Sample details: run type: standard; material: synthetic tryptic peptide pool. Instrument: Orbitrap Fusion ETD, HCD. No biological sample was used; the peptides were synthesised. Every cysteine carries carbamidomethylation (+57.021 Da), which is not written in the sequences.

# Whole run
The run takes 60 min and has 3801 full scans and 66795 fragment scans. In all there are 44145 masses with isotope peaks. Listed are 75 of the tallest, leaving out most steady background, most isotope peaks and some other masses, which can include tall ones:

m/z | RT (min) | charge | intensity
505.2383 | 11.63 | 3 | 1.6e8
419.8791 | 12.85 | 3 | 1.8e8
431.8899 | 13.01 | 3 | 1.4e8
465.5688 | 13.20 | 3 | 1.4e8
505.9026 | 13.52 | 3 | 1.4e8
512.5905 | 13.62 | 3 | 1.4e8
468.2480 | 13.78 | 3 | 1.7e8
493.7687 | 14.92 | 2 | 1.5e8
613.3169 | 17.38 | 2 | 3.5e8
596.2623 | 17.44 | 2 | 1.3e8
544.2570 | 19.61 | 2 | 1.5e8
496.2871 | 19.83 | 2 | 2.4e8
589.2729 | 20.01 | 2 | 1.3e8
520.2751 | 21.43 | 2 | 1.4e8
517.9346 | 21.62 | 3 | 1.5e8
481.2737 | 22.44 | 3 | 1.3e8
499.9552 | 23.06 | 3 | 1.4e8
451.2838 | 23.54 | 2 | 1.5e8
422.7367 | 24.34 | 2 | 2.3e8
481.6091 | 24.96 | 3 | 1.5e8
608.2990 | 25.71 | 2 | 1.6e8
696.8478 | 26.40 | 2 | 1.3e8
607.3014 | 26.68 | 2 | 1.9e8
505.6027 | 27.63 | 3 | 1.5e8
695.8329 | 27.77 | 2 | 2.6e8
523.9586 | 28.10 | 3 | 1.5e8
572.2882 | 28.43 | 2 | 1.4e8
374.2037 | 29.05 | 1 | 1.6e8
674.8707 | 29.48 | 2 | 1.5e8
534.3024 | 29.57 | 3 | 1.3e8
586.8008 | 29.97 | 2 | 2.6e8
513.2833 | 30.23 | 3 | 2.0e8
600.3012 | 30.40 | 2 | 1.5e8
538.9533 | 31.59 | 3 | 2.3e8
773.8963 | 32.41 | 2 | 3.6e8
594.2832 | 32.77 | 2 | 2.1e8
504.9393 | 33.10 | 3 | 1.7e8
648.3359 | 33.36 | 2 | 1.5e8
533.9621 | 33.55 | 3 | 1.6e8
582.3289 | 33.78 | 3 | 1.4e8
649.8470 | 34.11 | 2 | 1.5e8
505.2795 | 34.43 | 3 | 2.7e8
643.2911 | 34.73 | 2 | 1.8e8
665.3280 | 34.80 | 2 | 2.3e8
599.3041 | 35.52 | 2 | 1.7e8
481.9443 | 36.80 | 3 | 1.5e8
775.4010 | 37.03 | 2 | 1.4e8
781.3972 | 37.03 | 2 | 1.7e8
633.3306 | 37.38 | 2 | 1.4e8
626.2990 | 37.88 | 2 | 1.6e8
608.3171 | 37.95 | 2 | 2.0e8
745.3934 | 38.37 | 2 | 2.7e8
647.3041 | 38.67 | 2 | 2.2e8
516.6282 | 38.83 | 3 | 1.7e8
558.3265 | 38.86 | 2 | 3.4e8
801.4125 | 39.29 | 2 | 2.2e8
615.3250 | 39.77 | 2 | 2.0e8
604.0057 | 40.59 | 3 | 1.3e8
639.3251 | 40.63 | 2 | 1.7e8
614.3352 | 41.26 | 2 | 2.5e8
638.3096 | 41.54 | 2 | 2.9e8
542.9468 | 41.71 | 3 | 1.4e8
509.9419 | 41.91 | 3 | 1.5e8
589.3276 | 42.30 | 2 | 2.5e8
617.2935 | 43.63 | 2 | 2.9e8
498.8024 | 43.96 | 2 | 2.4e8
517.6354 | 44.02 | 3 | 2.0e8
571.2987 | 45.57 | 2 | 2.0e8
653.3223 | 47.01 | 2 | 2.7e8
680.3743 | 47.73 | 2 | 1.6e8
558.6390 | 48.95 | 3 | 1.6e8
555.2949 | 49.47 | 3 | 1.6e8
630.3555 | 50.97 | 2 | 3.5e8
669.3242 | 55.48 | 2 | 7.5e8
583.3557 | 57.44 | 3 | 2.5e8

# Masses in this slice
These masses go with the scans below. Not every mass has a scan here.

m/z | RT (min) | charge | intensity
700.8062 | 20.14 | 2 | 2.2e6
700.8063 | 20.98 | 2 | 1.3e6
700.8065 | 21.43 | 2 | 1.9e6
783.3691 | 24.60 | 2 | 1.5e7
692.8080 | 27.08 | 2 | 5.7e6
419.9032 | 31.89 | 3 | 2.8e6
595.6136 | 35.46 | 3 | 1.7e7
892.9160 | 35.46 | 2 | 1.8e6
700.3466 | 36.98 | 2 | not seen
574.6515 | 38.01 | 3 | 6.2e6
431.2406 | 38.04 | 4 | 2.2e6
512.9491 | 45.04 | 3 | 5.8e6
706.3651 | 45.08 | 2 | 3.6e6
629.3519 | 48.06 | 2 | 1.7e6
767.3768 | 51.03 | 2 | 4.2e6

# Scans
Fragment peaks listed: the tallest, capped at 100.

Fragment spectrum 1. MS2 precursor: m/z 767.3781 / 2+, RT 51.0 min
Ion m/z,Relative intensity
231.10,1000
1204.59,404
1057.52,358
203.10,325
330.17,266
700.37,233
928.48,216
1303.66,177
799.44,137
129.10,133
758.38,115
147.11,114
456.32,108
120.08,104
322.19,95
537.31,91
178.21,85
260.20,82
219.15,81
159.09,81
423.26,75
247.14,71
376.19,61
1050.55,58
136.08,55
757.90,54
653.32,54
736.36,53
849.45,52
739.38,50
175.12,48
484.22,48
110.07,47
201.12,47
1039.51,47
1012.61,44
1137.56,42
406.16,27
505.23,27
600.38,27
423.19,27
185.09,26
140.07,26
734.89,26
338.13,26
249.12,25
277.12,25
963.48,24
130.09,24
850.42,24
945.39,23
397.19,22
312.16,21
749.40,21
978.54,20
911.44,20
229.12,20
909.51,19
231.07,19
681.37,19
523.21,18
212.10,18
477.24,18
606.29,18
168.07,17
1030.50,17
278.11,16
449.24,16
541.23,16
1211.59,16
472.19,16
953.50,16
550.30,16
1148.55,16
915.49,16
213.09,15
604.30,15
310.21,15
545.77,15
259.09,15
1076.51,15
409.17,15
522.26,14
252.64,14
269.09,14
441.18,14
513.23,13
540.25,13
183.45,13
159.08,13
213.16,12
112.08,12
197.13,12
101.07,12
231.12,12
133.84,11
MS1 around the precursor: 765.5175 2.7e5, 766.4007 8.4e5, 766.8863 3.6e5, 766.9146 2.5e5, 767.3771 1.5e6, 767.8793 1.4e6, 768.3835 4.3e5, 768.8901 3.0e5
Rank 1: TEVFEEVYNYLK - 0.99
Interpreted peaks: 120.08 imm F, 129.10 y(1)-H2O, 130.09 y(1)-NH3, 136.08 imm Y, 147.11 y(1), 201.12 EV-CO internal, 203.10 a(2), 213.09 b(2)-H2O, 219.15 VF-CO internal, 229.12 EV internal, 231.10 b(2), 247.14 VF internal, 249.12 FE-CO internal, 259.09 EE internal, 260.20 y(2), 277.12 FE internal, 278.11 YN internal, 312.16 b(3)-H2O, 330.17 b(3), 376.19 EVF internal, 406.16 FEE internal, 423.26 y(3), 441.18 YNY internal, 449.24 a(4), 477.24 b(4), 505.23 EVFE internal, 537.31 y(4), 540.25 VYNY internal, 606.29 b(5), 700.37 y(5), 799.44 y(6), 911.44 y(7)-NH3, 928.48 y(7), 1039.51 y(8)-H2O, 1057.52 y(8), 1204.59 y(9), 1303.66 y(10)

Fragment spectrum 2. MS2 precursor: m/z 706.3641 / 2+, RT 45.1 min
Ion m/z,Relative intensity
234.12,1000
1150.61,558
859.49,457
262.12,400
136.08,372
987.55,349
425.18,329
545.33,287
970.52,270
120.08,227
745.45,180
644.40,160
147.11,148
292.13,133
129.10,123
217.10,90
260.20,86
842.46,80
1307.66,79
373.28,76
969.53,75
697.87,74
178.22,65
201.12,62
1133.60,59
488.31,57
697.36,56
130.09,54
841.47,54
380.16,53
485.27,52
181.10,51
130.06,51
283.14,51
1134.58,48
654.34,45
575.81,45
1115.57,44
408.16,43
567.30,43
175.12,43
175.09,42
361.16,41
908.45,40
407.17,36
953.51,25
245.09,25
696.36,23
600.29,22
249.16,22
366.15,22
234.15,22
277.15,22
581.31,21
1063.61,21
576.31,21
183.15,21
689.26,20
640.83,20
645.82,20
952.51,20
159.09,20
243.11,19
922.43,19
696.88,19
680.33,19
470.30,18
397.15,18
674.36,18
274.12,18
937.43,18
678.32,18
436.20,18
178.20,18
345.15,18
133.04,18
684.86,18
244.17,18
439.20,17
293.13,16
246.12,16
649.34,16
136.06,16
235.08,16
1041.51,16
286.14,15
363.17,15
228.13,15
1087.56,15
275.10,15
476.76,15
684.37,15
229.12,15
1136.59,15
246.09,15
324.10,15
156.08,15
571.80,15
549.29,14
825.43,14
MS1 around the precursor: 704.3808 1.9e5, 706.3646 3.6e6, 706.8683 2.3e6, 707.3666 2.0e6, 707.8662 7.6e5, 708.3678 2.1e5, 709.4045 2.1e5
Rank 1: NFYQNTVGDLLK - 0.99
Interpreted peaks: 120.08 imm F, 129.10 y(1)-H2O, 130.09 y(1)-NH3, 136.08 imm Y, 147.11 y(1), 201.12 TV internal, 229.12 DL internal, 234.12 a(2), 243.11 QN internal, 245.09 b(2)-NH3, 260.20 y(2), 262.12 b(2), 286.14 GDL internal, 292.13 YQ internal, 293.13 YQ internal+i, 373.28 y(3), 407.17 b(3)-H2O, 408.16 b(3)-NH3, 425.18 b(3), 439.20 FYQ internal, 470.30 y(4)-H2O, 485.27 y(9)-H2O²⁺, 488.31 y(4), 545.33 y(5), 567.30 y(10)-NH3²⁺, 575.81 y(10)²⁺, 576.31 y(10)²⁺+i, 640.83 y(11)-NH3²⁺, 644.40 y(6), 649.34 y(11)²⁺, 697.36 precursor-H2O²⁺, 697.87 precursor-H2O²⁺+i, 745.45 y(7), 842.46 y(8)-NH3, 859.49 y(8), 969.53 y(9)-H2O, 970.52 y(9)-NH3, 987.55 y(9), 1150.61 y(10)

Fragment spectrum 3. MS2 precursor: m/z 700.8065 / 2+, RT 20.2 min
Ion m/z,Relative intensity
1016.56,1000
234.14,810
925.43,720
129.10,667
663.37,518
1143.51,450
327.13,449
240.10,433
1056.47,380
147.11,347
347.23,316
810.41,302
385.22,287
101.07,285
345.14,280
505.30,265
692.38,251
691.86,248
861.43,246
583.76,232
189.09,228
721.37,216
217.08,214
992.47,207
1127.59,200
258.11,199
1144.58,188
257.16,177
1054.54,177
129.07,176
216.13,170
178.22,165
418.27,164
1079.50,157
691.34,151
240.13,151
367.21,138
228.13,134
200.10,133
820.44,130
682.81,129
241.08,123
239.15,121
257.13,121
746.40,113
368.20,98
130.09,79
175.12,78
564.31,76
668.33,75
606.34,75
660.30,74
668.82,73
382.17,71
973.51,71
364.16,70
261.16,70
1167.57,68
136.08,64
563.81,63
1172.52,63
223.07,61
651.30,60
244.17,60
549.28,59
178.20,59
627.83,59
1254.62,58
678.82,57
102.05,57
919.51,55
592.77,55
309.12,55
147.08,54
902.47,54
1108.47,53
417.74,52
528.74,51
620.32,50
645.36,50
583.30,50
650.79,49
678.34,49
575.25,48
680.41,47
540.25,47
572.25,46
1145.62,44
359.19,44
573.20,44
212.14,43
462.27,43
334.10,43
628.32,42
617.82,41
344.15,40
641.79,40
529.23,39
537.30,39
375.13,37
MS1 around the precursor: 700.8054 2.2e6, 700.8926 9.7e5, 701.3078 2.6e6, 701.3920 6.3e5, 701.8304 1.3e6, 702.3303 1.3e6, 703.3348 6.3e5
Rank 1: EQSMDM(+15.99)GTSALSK - 0.99
Interpreted peaks: 101.07 imm Q, 102.05 a(1), 129.10 y(1)-H2O, 130.09 y(1)-NH3, 147.11 y(1), 189.09 TS internal, 216.13 y(2)-H2O, 234.14 y(2), 240.10 b(2)-H2O, 241.08 b(2)-NH3, 258.11 b(2), 327.13 b(3)-H2O, 334.10 SMD internal, 345.14 b(3), 347.23 y(3), 359.19 SALS internal, 418.27 y(4), 505.30 y(5), 528.74 y(10)²⁺, 540.25 y(11)-CH4SO²⁺, 572.25 y(11)²⁺, 573.20 b(5)-H2O, 606.34 y(6), 645.36 y(7)-H2O, 663.37 y(7), 746.40 y(8)-CH4SO, 810.41 y(8), 861.43 y(9)-CH4SO, 925.43 y(9), 992.47 y(10)-CH4SO, 1056.47 y(10), 1079.50 y(11)-CH4SO, 1143.51 y(11)

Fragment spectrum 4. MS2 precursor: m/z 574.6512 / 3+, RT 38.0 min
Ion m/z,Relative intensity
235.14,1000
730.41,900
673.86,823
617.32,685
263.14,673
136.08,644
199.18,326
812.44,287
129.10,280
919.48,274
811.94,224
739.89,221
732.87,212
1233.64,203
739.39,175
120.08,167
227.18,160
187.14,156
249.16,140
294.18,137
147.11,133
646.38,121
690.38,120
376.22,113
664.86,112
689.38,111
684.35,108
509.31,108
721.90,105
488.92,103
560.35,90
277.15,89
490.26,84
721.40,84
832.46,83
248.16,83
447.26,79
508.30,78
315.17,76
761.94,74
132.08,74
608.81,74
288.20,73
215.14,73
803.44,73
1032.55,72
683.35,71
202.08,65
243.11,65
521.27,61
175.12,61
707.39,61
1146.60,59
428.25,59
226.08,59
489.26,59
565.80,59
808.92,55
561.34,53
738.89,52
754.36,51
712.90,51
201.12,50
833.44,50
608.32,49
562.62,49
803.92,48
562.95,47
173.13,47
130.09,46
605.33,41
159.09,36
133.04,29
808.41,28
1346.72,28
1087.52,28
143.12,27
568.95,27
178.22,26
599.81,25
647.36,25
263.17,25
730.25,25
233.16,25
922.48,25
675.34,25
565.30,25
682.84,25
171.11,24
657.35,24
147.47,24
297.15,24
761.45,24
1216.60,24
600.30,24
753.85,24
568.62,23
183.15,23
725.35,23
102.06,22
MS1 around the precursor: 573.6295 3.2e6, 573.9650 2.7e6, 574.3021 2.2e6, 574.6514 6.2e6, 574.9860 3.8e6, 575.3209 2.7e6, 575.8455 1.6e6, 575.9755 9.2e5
Rank 1: VYIISNLSWHSKFK - 0.99
Interpreted peaks: 120.08 imm F, 129.10 y(1)-H2O, 130.09 y(1)-NH3, 136.08 imm Y, 147.11 y(1), 159.09 imm W, 173.13 IS-CO internal, 199.18 II-CO internal, 201.12 IS internal, 202.08 SN internal, 227.18 II internal, 235.14 a(2), 263.14 b(2), 277.15 y(2)-NH3, 294.18 y(2), 297.15 ISN-H2O internal, 315.17 ISN internal, 376.22 b(3), 428.25 IISN internal, 509.31 y(4), 565.30 y(9)-NH3²⁺, 608.32 y(10)-H2O²⁺, 608.81 y(10)-NH3²⁺, 617.32 y(10)²⁺, 646.38 y(5), 664.86 y(11)-H2O²⁺, 673.86 y(11)²⁺, 690.38 b(6), 721.40 y(12)-H2O²⁺, 721.90 y(12)-NH3²⁺, 730.41 y(12)²⁺, 811.94 y(13)²⁺, 812.44 y(13)²⁺+i, 832.46 y(6), 919.48 y(7), 1032.55 y(8), 1146.60 y(9), 1216.60 y(10)-NH3, 1233.64 y(10), 1346.72 y(11)

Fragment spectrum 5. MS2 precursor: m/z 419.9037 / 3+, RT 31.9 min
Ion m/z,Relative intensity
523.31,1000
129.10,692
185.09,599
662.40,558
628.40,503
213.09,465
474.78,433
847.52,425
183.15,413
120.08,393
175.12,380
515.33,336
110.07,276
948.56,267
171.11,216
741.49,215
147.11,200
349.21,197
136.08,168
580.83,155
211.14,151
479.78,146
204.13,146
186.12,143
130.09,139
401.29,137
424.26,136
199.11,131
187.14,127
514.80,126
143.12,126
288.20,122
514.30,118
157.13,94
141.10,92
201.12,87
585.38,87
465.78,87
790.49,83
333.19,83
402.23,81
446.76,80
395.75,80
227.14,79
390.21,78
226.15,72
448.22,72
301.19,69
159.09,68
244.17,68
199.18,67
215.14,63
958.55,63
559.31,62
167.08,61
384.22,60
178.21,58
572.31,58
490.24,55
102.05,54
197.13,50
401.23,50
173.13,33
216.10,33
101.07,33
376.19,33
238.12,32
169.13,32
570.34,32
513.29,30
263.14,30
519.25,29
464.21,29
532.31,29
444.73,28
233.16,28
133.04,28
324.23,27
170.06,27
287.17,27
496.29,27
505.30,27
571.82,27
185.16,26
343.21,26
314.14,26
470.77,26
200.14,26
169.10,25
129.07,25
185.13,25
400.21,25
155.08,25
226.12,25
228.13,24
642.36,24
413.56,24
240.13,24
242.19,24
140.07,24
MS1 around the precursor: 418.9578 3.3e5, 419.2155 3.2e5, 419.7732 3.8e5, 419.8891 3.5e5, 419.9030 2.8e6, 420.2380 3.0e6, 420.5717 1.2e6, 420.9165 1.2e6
Rank 1: PDPTGKFNLIR - 0.99
Interpreted peaks: 120.08 imm F, 171.11 PT-CO internal, 175.12 y(1), 185.09 a(2), 186.12 GK internal, 199.11 PT internal, 200.14 NL-CO internal, 213.09 b(2), 228.13 NL internal, 287.17 TGK internal, 288.20 y(2), 314.14 DPT internal, 333.19 GKF internal, 349.21 y(9)³⁺, 384.22 PTGK internal, 390.21 KFN internal, 395.75 y(6)²⁺, 401.29 y(3), 424.26 y(7)²⁺, 465.78 y(8)-H2O²⁺, 474.78 y(8)²⁺, 514.30 y(9)-H2O²⁺, 514.80 y(9)-NH3²⁺, 515.33 y(4), 523.31 y(9)²⁺, 571.82 y(10)-H2O²⁺, 572.31 y(10)-NH3²⁺, 580.83 y(10)²⁺, 662.40 y(5), 790.49 y(6), 847.52 y(7), 948.56 y(8)

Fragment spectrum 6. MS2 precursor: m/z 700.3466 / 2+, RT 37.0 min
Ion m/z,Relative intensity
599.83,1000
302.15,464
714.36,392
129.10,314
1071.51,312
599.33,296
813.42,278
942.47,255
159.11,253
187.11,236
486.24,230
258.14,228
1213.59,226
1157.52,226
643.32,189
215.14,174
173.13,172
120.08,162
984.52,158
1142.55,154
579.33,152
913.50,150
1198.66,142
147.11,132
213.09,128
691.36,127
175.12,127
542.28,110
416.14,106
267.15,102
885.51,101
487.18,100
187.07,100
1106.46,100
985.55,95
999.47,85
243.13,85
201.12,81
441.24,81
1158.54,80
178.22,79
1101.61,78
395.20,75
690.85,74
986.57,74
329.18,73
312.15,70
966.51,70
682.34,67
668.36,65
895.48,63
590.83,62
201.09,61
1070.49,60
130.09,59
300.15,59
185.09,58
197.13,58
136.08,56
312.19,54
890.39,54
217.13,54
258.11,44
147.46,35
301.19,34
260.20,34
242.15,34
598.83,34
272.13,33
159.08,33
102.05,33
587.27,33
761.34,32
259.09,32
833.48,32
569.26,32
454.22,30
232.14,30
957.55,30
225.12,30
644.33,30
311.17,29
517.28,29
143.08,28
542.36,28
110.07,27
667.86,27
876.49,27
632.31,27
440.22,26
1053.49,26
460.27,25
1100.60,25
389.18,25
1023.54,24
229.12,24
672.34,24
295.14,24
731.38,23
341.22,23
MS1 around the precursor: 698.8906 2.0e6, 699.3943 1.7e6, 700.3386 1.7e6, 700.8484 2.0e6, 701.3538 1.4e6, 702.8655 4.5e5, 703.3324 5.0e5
Rank 1: SVAAEEVATFYGR - 0.99
Interpreted peaks: 102.05 imm E, 120.08 imm F, 136.08 imm Y, 159.11 a(2), 175.12 y(1), 187.11 b(2), 232.14 y(2), 242.15 VAA internal, 258.14 b(3), 272.13 AAE internal, 300.15 EVA internal, 301.19 a(4), 311.17 b(4)-H2O, 329.18 b(4), 395.20 y(3), 440.22 b(5)-H2O, 542.28 y(4), 569.26 b(6)-H2O, 587.27 b(6), 643.32 y(5), 644.33 y(5)+i, 714.36 y(6), 813.42 y(7), 942.47 y(8), 1053.49 y(9)-H2O, 1071.51 y(9), 1142.55 y(10), 1213.59 y(11)

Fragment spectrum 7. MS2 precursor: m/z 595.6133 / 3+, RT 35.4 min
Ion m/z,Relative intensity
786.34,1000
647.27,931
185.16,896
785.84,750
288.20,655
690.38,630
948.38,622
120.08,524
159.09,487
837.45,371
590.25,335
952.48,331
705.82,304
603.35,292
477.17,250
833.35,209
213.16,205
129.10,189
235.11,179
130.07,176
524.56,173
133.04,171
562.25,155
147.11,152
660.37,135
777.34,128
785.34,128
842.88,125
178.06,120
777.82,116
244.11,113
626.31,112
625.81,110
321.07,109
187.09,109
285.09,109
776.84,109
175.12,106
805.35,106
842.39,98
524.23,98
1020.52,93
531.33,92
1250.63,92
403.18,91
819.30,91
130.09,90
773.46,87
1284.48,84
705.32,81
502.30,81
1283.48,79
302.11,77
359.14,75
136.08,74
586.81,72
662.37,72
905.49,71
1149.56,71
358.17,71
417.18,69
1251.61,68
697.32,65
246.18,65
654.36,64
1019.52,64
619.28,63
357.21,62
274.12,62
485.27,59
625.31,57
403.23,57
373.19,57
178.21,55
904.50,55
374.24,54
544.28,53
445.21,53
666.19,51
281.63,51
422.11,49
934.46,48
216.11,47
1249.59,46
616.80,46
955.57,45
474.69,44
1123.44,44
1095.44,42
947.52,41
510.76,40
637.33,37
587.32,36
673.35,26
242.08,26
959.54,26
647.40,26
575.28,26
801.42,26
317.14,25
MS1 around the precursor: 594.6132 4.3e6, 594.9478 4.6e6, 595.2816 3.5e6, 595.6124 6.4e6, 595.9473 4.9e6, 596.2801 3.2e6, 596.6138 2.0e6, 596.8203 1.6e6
Rank 1: RCCLGWDFSTQQVK - 0.99
Interpreted peaks: 120.08 imm F, 129.10 y(1)-H2O, 130.09 y(1)-NH3, 133.04 imm C(cam), 147.11 y(1), 159.09 imm W, 246.18 y(2), 317.14 b(2), 357.21 y(3)-NH3, 358.17 TQQ internal, 359.14 GWD internal, 374.24 y(3), 417.18 b(6)²⁺, 445.21 STQQ internal, 474.69 b(7)²⁺, 477.17 b(3), 485.27 y(4)-NH3, 502.30 y(4), 562.25 a(4), 590.25 b(4), 603.35 y(5), 619.28 a(5), 647.27 b(5), 673.35 y(6)-NH3, 690.38 y(6), 805.35 a(6), 833.35 b(6), 837.45 y(7), 934.46 y(8)-H2O, 948.38 b(7), 952.48 y(8), 1095.44 b(8)
Probably mixed in: VICCTEDMLEKDLR, charge 3, m/z 594.61; its peaks: 175.12 y(1), 213.16 b(2), 288.20 y(2), 373.19 b(3), 403.23 y(3), 531.33 y(4), 660.37 y(5), 773.46 y(6), 904.50 y(7), 1019.52 y(8)

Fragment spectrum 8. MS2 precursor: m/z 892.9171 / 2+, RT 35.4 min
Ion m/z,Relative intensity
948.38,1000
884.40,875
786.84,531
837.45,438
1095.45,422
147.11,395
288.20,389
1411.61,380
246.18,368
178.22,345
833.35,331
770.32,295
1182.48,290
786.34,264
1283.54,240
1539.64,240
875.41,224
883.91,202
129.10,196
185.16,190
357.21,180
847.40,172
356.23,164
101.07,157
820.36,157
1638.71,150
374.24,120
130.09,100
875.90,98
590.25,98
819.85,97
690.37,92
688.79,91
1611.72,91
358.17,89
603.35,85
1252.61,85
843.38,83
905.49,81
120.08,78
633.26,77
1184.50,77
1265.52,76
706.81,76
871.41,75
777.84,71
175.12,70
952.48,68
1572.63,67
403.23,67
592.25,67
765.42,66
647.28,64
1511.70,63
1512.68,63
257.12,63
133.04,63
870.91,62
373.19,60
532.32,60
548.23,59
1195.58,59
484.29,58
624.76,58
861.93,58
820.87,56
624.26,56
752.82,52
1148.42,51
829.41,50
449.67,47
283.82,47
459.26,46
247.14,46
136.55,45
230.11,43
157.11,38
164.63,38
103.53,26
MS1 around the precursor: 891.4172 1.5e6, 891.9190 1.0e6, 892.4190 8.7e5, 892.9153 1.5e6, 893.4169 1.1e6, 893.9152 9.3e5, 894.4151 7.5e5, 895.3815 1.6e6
Same neutral mass as scan 7, in a different charge state and at about the same time. Recurring here: scan 7's b(8), y(1), y(2), y(3), y(5), y(6), y(7) and y(8).
Rank 1: RCCLGWDFSTQQVK - 0.99
Interpreted peaks: 101.07 imm Q, 120.08 imm F, 129.10 y(1)-H2O, 130.09 y(1)-NH3, 133.04 imm C(cam), 147.11 y(1), 230.11 TQ internal, 246.18 y(2), 257.12 QQ internal, 356.23 y(3)-H2O, 357.21 y(3)-NH3, 358.17 TQQ internal, 374.24 y(3), 484.29 y(4)-H2O, 548.23 b(8)²⁺, 590.25 b(4), 603.35 y(5), 633.26 b(10)-H2O²⁺, 647.28 b(5), 690.37 y(6), 770.32 b(12)²⁺, 819.85 b(13)²⁺, 820.36 b(13)²⁺+i, 820.87 b(13)²⁺+2i, 833.35 b(6), 837.45 y(7), 883.91 precursor-H2O²⁺, 884.40 precursor-NH3²⁺, 948.38 b(7), 952.48 y(8), 1095.45 b(8), 1182.48 b(9), 1195.58 y(10), 1265.52 b(10)-H2O, 1283.54 b(10), 1411.61 b(11), 1539.64 b(12), 1611.72 y(13)-NH3, 1638.71 b(13)

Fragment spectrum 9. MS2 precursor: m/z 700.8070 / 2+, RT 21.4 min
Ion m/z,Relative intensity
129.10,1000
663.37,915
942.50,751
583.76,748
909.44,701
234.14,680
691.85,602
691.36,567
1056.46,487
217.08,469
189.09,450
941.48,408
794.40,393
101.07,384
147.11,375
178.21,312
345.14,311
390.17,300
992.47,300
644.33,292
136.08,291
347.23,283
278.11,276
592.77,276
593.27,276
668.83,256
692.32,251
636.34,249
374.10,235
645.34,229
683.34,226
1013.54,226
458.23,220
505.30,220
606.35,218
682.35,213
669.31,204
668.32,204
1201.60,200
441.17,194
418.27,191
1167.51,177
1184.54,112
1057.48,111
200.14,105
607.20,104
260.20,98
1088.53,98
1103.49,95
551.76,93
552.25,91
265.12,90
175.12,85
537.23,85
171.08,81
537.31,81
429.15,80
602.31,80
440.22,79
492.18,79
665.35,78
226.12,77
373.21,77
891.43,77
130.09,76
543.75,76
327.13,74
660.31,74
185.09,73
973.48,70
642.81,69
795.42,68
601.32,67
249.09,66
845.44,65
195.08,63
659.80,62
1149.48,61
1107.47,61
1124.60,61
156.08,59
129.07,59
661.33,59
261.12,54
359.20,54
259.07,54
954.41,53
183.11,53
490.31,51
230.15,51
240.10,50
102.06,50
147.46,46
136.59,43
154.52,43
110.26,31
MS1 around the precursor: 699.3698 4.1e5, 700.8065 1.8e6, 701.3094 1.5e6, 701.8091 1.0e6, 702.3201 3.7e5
Same precursor as scan 3. A modification may sit on another residue here, which would move the fragments between the two sites. The peaks in common include that scan's y(1), y(2), y(3), y(4), y(5), y(6), y(7) and y(10).
Rank 1: EQSM(+15.99)DMGTSALSK - 0.95
Interpreted peaks: 101.07 imm Q, 102.06 a(1), 129.10 y(1)-H2O, 130.09 y(1)-NH3, 147.11 y(1), 234.14 y(2), 240.10 b(2)-H2O, 327.13 b(3)-H2O, 345.14 b(3), 347.23 y(3), 359.20 SALS internal, 373.21 TSAL internal, 418.27 y(4), 492.18 b(4), 505.30 y(5), 606.35 y(6), 607.20 b(5), 663.37 y(7), 794.40 y(8), 795.42 y(8)+i, 891.43 y(9)-H2O, 909.44 y(9), 992.47 y(10)-CH4SO, 1056.46 y(10), 1057.48 y(10)+i

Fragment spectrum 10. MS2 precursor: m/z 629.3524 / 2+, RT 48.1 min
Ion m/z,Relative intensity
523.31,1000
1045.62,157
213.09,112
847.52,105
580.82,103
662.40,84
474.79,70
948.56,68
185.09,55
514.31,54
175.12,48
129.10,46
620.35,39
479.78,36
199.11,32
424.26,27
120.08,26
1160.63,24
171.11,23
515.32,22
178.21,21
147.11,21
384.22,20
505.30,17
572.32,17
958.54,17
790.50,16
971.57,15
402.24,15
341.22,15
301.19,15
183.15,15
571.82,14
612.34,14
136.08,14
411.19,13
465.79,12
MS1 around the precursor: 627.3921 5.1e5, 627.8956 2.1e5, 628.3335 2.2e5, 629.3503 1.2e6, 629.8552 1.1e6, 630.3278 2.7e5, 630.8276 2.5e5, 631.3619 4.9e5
The same neutral mass as scan 5, in a different charge state, but 16 min later. Shared peaks include scan 5's y(5), y(6), y(7), y(7)²⁺, y(8), y(8)²⁺, y(9)²⁺ and y(10)²⁺.
Rank 1: PDPTGKFNLIR - 0.99
Interpreted peaks: 120.08 imm F, 171.11 PT-CO internal, 175.12 y(1), 185.09 a(2), 199.11 PT internal, 213.09 b(2), 341.22 NLI internal, 384.22 PTGK internal, 411.19 b(4), 424.26 y(7)²⁺, 474.79 y(8)²⁺, 514.31 y(9)-H2O²⁺, 523.31 y(9)²⁺, 571.82 y(10)-H2O²⁺, 572.32 y(10)-H2O²⁺+i, 580.82 y(10)²⁺, 620.35 precursor-H2O²⁺, 662.40 y(5), 790.50 y(6), 847.52 y(7), 948.56 y(8), 1045.62 y(9)

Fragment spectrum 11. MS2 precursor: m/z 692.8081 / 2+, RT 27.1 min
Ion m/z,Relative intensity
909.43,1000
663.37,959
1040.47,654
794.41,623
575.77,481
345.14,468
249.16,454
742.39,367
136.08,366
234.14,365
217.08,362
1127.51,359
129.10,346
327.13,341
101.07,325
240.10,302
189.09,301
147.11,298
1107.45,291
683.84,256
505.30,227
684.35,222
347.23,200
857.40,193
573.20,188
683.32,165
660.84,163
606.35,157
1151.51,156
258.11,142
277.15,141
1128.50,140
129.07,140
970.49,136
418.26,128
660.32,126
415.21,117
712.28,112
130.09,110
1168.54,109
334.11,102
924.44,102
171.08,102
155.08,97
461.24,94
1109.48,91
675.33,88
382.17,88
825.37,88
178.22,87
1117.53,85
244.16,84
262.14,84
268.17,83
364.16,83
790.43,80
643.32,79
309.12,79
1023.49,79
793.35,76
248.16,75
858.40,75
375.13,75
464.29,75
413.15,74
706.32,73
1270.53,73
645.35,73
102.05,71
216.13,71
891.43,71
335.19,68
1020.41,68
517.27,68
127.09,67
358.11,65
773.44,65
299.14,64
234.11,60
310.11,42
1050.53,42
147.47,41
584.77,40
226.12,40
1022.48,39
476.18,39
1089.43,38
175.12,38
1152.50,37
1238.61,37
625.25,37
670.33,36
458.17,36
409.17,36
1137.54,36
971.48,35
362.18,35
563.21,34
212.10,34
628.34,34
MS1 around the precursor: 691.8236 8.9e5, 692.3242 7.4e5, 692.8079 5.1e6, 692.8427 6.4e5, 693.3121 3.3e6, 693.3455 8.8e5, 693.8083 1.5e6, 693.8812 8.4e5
Against scan 3, the neutral mass is about 16.00 Da lighter. Recurring here: scan 3's b(3), y(1), y(2), y(3), y(4), y(5), y(6) and y(7). Moved by the same mass: that scan's y(8) to 794.41, y(9) to 909.43, y(10) to 1040.47, y(11) to 1127.51.
Rank 1: EQSMDMGTSALSK - 0.99
Interpreted peaks: 101.07 imm Q, 102.05 a(1), 129.10 y(1)-H2O, 130.09 y(1)-NH3, 147.11 y(1), 171.08 TS-H2O internal, 189.09 TS internal, 216.13 y(2)-H2O, 234.14 y(2), 240.10 b(2)-H2O, 258.11 b(2), 327.13 b(3)-H2O, 334.11 SMD internal, 345.14 b(3), 347.23 y(3), 418.26 y(4), 458.17 b(4)-H2O, 476.18 b(4), 505.30 y(5), 573.20 b(5)-H2O, 606.35 y(6), 663.37 y(7), 794.41 y(8), 891.43 y(9)-H2O, 909.43 y(9), 1040.47 y(10), 1127.51 y(11), 1128.50 y(11)+i

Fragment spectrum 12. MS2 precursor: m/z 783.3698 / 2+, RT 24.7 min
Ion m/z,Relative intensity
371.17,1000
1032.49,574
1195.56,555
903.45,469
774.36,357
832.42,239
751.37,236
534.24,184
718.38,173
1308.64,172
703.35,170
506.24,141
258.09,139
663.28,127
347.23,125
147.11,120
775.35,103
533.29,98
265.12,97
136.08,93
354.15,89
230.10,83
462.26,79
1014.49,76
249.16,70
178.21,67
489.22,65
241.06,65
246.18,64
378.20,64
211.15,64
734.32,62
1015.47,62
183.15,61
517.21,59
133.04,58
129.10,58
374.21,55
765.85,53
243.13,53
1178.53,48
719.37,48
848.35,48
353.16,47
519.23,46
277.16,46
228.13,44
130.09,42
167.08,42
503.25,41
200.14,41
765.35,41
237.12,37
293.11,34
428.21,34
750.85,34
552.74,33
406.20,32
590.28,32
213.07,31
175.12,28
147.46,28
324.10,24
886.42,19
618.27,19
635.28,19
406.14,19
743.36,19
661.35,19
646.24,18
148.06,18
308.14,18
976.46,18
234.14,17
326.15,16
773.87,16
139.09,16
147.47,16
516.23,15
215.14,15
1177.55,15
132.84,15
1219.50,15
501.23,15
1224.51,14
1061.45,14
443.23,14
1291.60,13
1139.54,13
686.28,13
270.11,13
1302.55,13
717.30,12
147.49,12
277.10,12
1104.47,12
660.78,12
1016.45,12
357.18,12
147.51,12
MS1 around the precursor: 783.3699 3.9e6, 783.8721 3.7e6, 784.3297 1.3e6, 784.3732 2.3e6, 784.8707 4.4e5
Rank 1: CPLYEANGQADTVK - 0.99
Interpreted peaks: 129.10 y(1)-H2O, 130.09 y(1)-NH3, 133.04 a(1), 136.08 imm Y, 147.11 y(1), 183.15 PL-CO internal, 211.15 PL internal, 230.10 a(2), 246.18 y(2), 249.16 LY-CO internal, 258.09 b(2), 265.12 YE-CO internal, 277.16 LY internal, 293.11 YE internal, 347.23 y(3), 353.16 b(3)-H2O, 371.17 b(3), 374.21 PLY internal, 406.20 LYE internal, 443.23 y(9)-H2O²⁺, 462.26 y(4), 503.25 PLYE internal, 506.24 a(4), 516.23 b(4)-H2O, 533.29 y(5), 534.24 b(4), 635.28 a(5), 661.35 y(6), 663.28 b(5), 703.35 y(13)²⁺, 718.38 y(7), 734.32 b(6), 774.36 precursor-H2O²⁺, 832.42 y(8), 848.35 b(7), 886.42 y(9)-NH3, 903.45 y(9), 1014.49 y(10)-H2O, 1015.47 y(10)-NH3, 1032.49 y(10), 1104.47 b(10), 1177.55 y(11)-H2O, 1178.53 y(11)-NH3, 1195.56 y(11), 1219.50 b(11), 1302.55 b(12)-H2O, 1308.64 y(12)

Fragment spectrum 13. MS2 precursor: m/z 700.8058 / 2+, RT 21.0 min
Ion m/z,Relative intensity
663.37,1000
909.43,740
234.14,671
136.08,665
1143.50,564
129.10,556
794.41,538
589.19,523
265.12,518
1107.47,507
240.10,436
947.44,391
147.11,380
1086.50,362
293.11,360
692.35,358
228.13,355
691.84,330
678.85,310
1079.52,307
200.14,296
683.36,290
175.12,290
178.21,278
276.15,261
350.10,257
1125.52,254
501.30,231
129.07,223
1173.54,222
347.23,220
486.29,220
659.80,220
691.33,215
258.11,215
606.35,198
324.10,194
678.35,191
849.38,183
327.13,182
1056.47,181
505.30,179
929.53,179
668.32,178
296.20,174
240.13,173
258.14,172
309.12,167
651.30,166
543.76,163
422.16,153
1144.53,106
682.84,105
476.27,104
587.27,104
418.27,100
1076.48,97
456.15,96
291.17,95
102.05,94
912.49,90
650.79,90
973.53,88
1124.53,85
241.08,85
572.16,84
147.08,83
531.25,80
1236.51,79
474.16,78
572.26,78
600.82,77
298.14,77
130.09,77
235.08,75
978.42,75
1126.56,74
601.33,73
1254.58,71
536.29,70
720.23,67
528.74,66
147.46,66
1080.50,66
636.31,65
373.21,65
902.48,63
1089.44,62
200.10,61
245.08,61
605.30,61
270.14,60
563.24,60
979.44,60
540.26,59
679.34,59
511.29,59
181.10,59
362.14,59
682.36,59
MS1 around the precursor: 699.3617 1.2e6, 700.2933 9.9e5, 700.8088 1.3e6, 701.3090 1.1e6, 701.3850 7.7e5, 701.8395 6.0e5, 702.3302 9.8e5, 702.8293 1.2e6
Same precursor as scan 3. A modification may sit on another residue here, which would move the fragments between the two sites. The peaks in common include scan 3's y(4), y(5), y(6), y(7), y(10), y(10)²⁺, y(11) and y(11)²⁺.
Rank 1: EQSM(+15.99)DMGTSALSK - 0.99
Interpreted peaks: 102.05 a(1), 129.10 y(1)-H2O, 130.09 y(1)-NH3, 147.11 y(1), 234.14 y(2), 240.10 b(2)-H2O, 241.08 b(2)-NH3, 258.11 b(2), 327.13 b(3)-H2O, 347.23 y(3), 350.10 SM(+15.99)D internal, 373.21 TSAL internal, 418.27 y(4), 474.16 b(4)-H2O, 505.30 y(5), 528.74 y(10)²⁺, 540.26 y(11)-CH4SO²⁺, 572.26 y(11)²⁺, 589.19 b(5)-H2O, 606.35 y(6), 663.37 y(7), 720.23 b(6)-H2O, 794.41 y(8), 909.43 y(9), 1056.47 y(10), 1079.52 y(11)-CH4SO, 1080.50 y(11)-CH4SO+i, 1143.50 y(11)

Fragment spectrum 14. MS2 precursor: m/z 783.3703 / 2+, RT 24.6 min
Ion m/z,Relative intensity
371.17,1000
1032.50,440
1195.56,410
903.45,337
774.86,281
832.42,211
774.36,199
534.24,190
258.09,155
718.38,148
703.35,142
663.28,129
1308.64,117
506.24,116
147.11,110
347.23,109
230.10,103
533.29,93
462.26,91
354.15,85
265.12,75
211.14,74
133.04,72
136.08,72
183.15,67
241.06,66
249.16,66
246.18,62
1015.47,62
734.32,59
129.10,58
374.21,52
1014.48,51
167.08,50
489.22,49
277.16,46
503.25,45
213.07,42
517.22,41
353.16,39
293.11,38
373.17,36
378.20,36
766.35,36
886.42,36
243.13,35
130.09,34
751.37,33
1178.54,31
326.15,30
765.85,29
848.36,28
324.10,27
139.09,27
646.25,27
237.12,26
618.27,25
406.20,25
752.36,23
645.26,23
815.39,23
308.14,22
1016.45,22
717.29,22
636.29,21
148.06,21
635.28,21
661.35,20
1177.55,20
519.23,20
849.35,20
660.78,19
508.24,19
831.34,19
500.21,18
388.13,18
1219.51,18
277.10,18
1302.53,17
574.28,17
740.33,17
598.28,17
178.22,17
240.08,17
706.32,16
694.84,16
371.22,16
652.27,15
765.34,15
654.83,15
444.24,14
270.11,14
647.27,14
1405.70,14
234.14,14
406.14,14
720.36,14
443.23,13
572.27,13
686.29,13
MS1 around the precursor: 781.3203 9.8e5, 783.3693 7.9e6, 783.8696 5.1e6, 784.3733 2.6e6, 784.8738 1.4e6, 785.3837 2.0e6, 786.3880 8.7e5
The same precursor as scan 12 and at about the same time. The peaks in common include scan 12's y(6), y(7), y(8), y(9), y(10), y(11), y(12) and y(13)²⁺.
Rank 1: CPLYEANGQADTVK - 0.99
Interpreted peaks: 129.10 y(1)-H2O, 130.09 y(1)-NH3, 133.04 a(1), 136.08 imm Y, 147.11 y(1), 183.15 PL-CO internal, 211.14 PL internal, 230.10 a(2), 240.08 b(2)-H2O, 246.18 y(2), 249.16 LY-CO internal, 258.09 b(2), 265.12 YE-CO internal, 277.16 LY internal, 293.11 YE internal, 347.23 y(3), 353.16 b(3)-H2O, 371.17 b(3), 374.21 PLY internal, 406.20 LYE internal, 443.23 y(9)-H2O²⁺, 444.24 y(4)-H2O, 462.26 y(4), 503.25 PLYE internal, 506.24 a(4), 508.24 y(10)-NH3²⁺, 533.29 y(5), 534.24 b(4), 574.28 PLYEA internal, 598.28 y(11)²⁺, 635.28 a(5), 654.83 y(12)²⁺, 661.35 y(6), 663.28 b(5), 694.84 y(13)-NH3²⁺, 703.35 y(13)²⁺, 706.32 a(6), 718.38 y(7), 734.32 b(6), 774.36 precursor-H2O²⁺, 774.86 precursor-NH3²⁺, 815.39 y(8)-NH3, 831.34 b(7)-NH3, 832.42 y(8), 848.36 b(7), 849.35 b(7)+i, 886.42 y(9)-NH3, 903.45 y(9), 1014.48 y(10)-H2O, 1015.47 y(10)-NH3, 1032.50 y(10), 1177.55 y(11)-H2O, 1178.54 y(11)-NH3, 1195.56 y(11), 1219.51 b(11), 1302.53 b(12)-H2O, 1308.64 y(12), 1405.70 y(13)

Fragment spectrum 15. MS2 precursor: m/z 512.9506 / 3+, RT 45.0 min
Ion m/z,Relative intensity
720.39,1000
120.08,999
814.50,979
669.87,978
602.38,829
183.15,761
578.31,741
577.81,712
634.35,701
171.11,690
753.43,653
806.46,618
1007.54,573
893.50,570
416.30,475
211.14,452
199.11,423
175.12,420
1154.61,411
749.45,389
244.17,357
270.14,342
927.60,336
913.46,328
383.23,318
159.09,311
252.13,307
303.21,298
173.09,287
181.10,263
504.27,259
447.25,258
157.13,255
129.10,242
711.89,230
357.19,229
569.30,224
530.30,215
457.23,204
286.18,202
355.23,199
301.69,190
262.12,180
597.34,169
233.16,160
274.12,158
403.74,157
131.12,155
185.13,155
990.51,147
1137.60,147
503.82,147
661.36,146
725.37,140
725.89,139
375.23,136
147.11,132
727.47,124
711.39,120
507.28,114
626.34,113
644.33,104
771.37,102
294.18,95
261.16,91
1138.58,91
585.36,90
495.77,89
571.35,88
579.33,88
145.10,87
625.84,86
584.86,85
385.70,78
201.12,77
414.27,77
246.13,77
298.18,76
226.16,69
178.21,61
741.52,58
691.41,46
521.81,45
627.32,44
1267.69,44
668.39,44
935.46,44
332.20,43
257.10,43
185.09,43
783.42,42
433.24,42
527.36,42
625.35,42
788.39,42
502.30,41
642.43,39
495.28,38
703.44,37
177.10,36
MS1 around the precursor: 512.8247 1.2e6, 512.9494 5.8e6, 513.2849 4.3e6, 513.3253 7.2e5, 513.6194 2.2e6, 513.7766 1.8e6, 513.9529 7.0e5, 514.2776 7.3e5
Rank 1: PTALFNSGFWLKR - 0.99
Interpreted peaks: 120.08 imm F, 145.10 TA-CO internal, 157.13 AL-CO internal, 159.09 imm W, 171.11 a(2), 173.09 TA internal, 175.12 y(1), 181.10 b(2)-H2O, 185.13 AL internal, 199.11 b(2), 233.16 LF-CO internal, 252.13 b(3)-H2O, 261.16 LF internal, 262.12 FN internal, 270.14 b(3), 286.18 TAL internal, 301.69 y(4)²⁺, 303.21 y(2), 332.20 ALF internal, 355.23 a(4), 375.23 y(5)²⁺, 383.23 b(4), 403.74 y(6)²⁺, 416.30 y(3), 433.24 TALF internal, 447.25 y(7)²⁺, 495.28 y(8)-H2O²⁺, 495.77 y(8)-NH3²⁺, 502.30 a(5), 504.27 GFWL internal, 530.30 b(5), 569.30 y(9)-NH3²⁺, 577.81 y(9)²⁺, 578.31 y(9)²⁺+i, 585.36 y(4)-NH3, 602.38 y(4), 625.35 y(10)-H2O²⁺, 625.84 y(10)-NH3²⁺, 626.34 y(10)-NH3²⁺+i, 627.32 b(6)-NH3, 634.35 y(10)²⁺, 644.33 b(6), 661.36 y(11)-NH3²⁺, 669.87 y(11)²⁺, 711.39 y(12)-H2O²⁺, 711.89 y(12)-NH3²⁺, 720.39 y(12)²⁺, 749.45 y(5), 771.37 b(8)-NH3, 788.39 b(8), 806.46 y(6), 893.50 y(7), 935.46 b(9), 990.51 y(8)-NH3, 1007.54 y(8), 1154.61 y(9), 1267.69 y(10)

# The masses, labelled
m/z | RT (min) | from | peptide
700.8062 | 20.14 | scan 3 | EQSMDM(+15.99)GTSALSK
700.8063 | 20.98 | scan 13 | EQSM(+15.99)DMGTSALSK
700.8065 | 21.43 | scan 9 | EQSM(+15.99)DMGTSALSK
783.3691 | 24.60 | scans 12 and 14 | CPLYEANGQADTVK
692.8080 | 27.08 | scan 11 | EQSMDMGTSALSK
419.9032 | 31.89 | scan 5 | PDPTGKFNLIR
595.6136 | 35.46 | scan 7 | RCCLGWDFSTQQVK
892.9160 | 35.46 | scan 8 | RCCLGWDFSTQQVK
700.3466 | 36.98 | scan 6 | SVAAEEVATFYGR
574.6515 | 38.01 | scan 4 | VYIISNLSWHSKFK
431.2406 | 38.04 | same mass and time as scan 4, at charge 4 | VYIISNLSWHSKFK
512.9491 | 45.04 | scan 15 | PTALFNSGFWLKR
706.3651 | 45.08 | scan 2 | NFYQNTVGDLLK
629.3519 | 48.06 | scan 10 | PDPTGKFNLIR
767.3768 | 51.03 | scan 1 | TEVFEEVYNYLK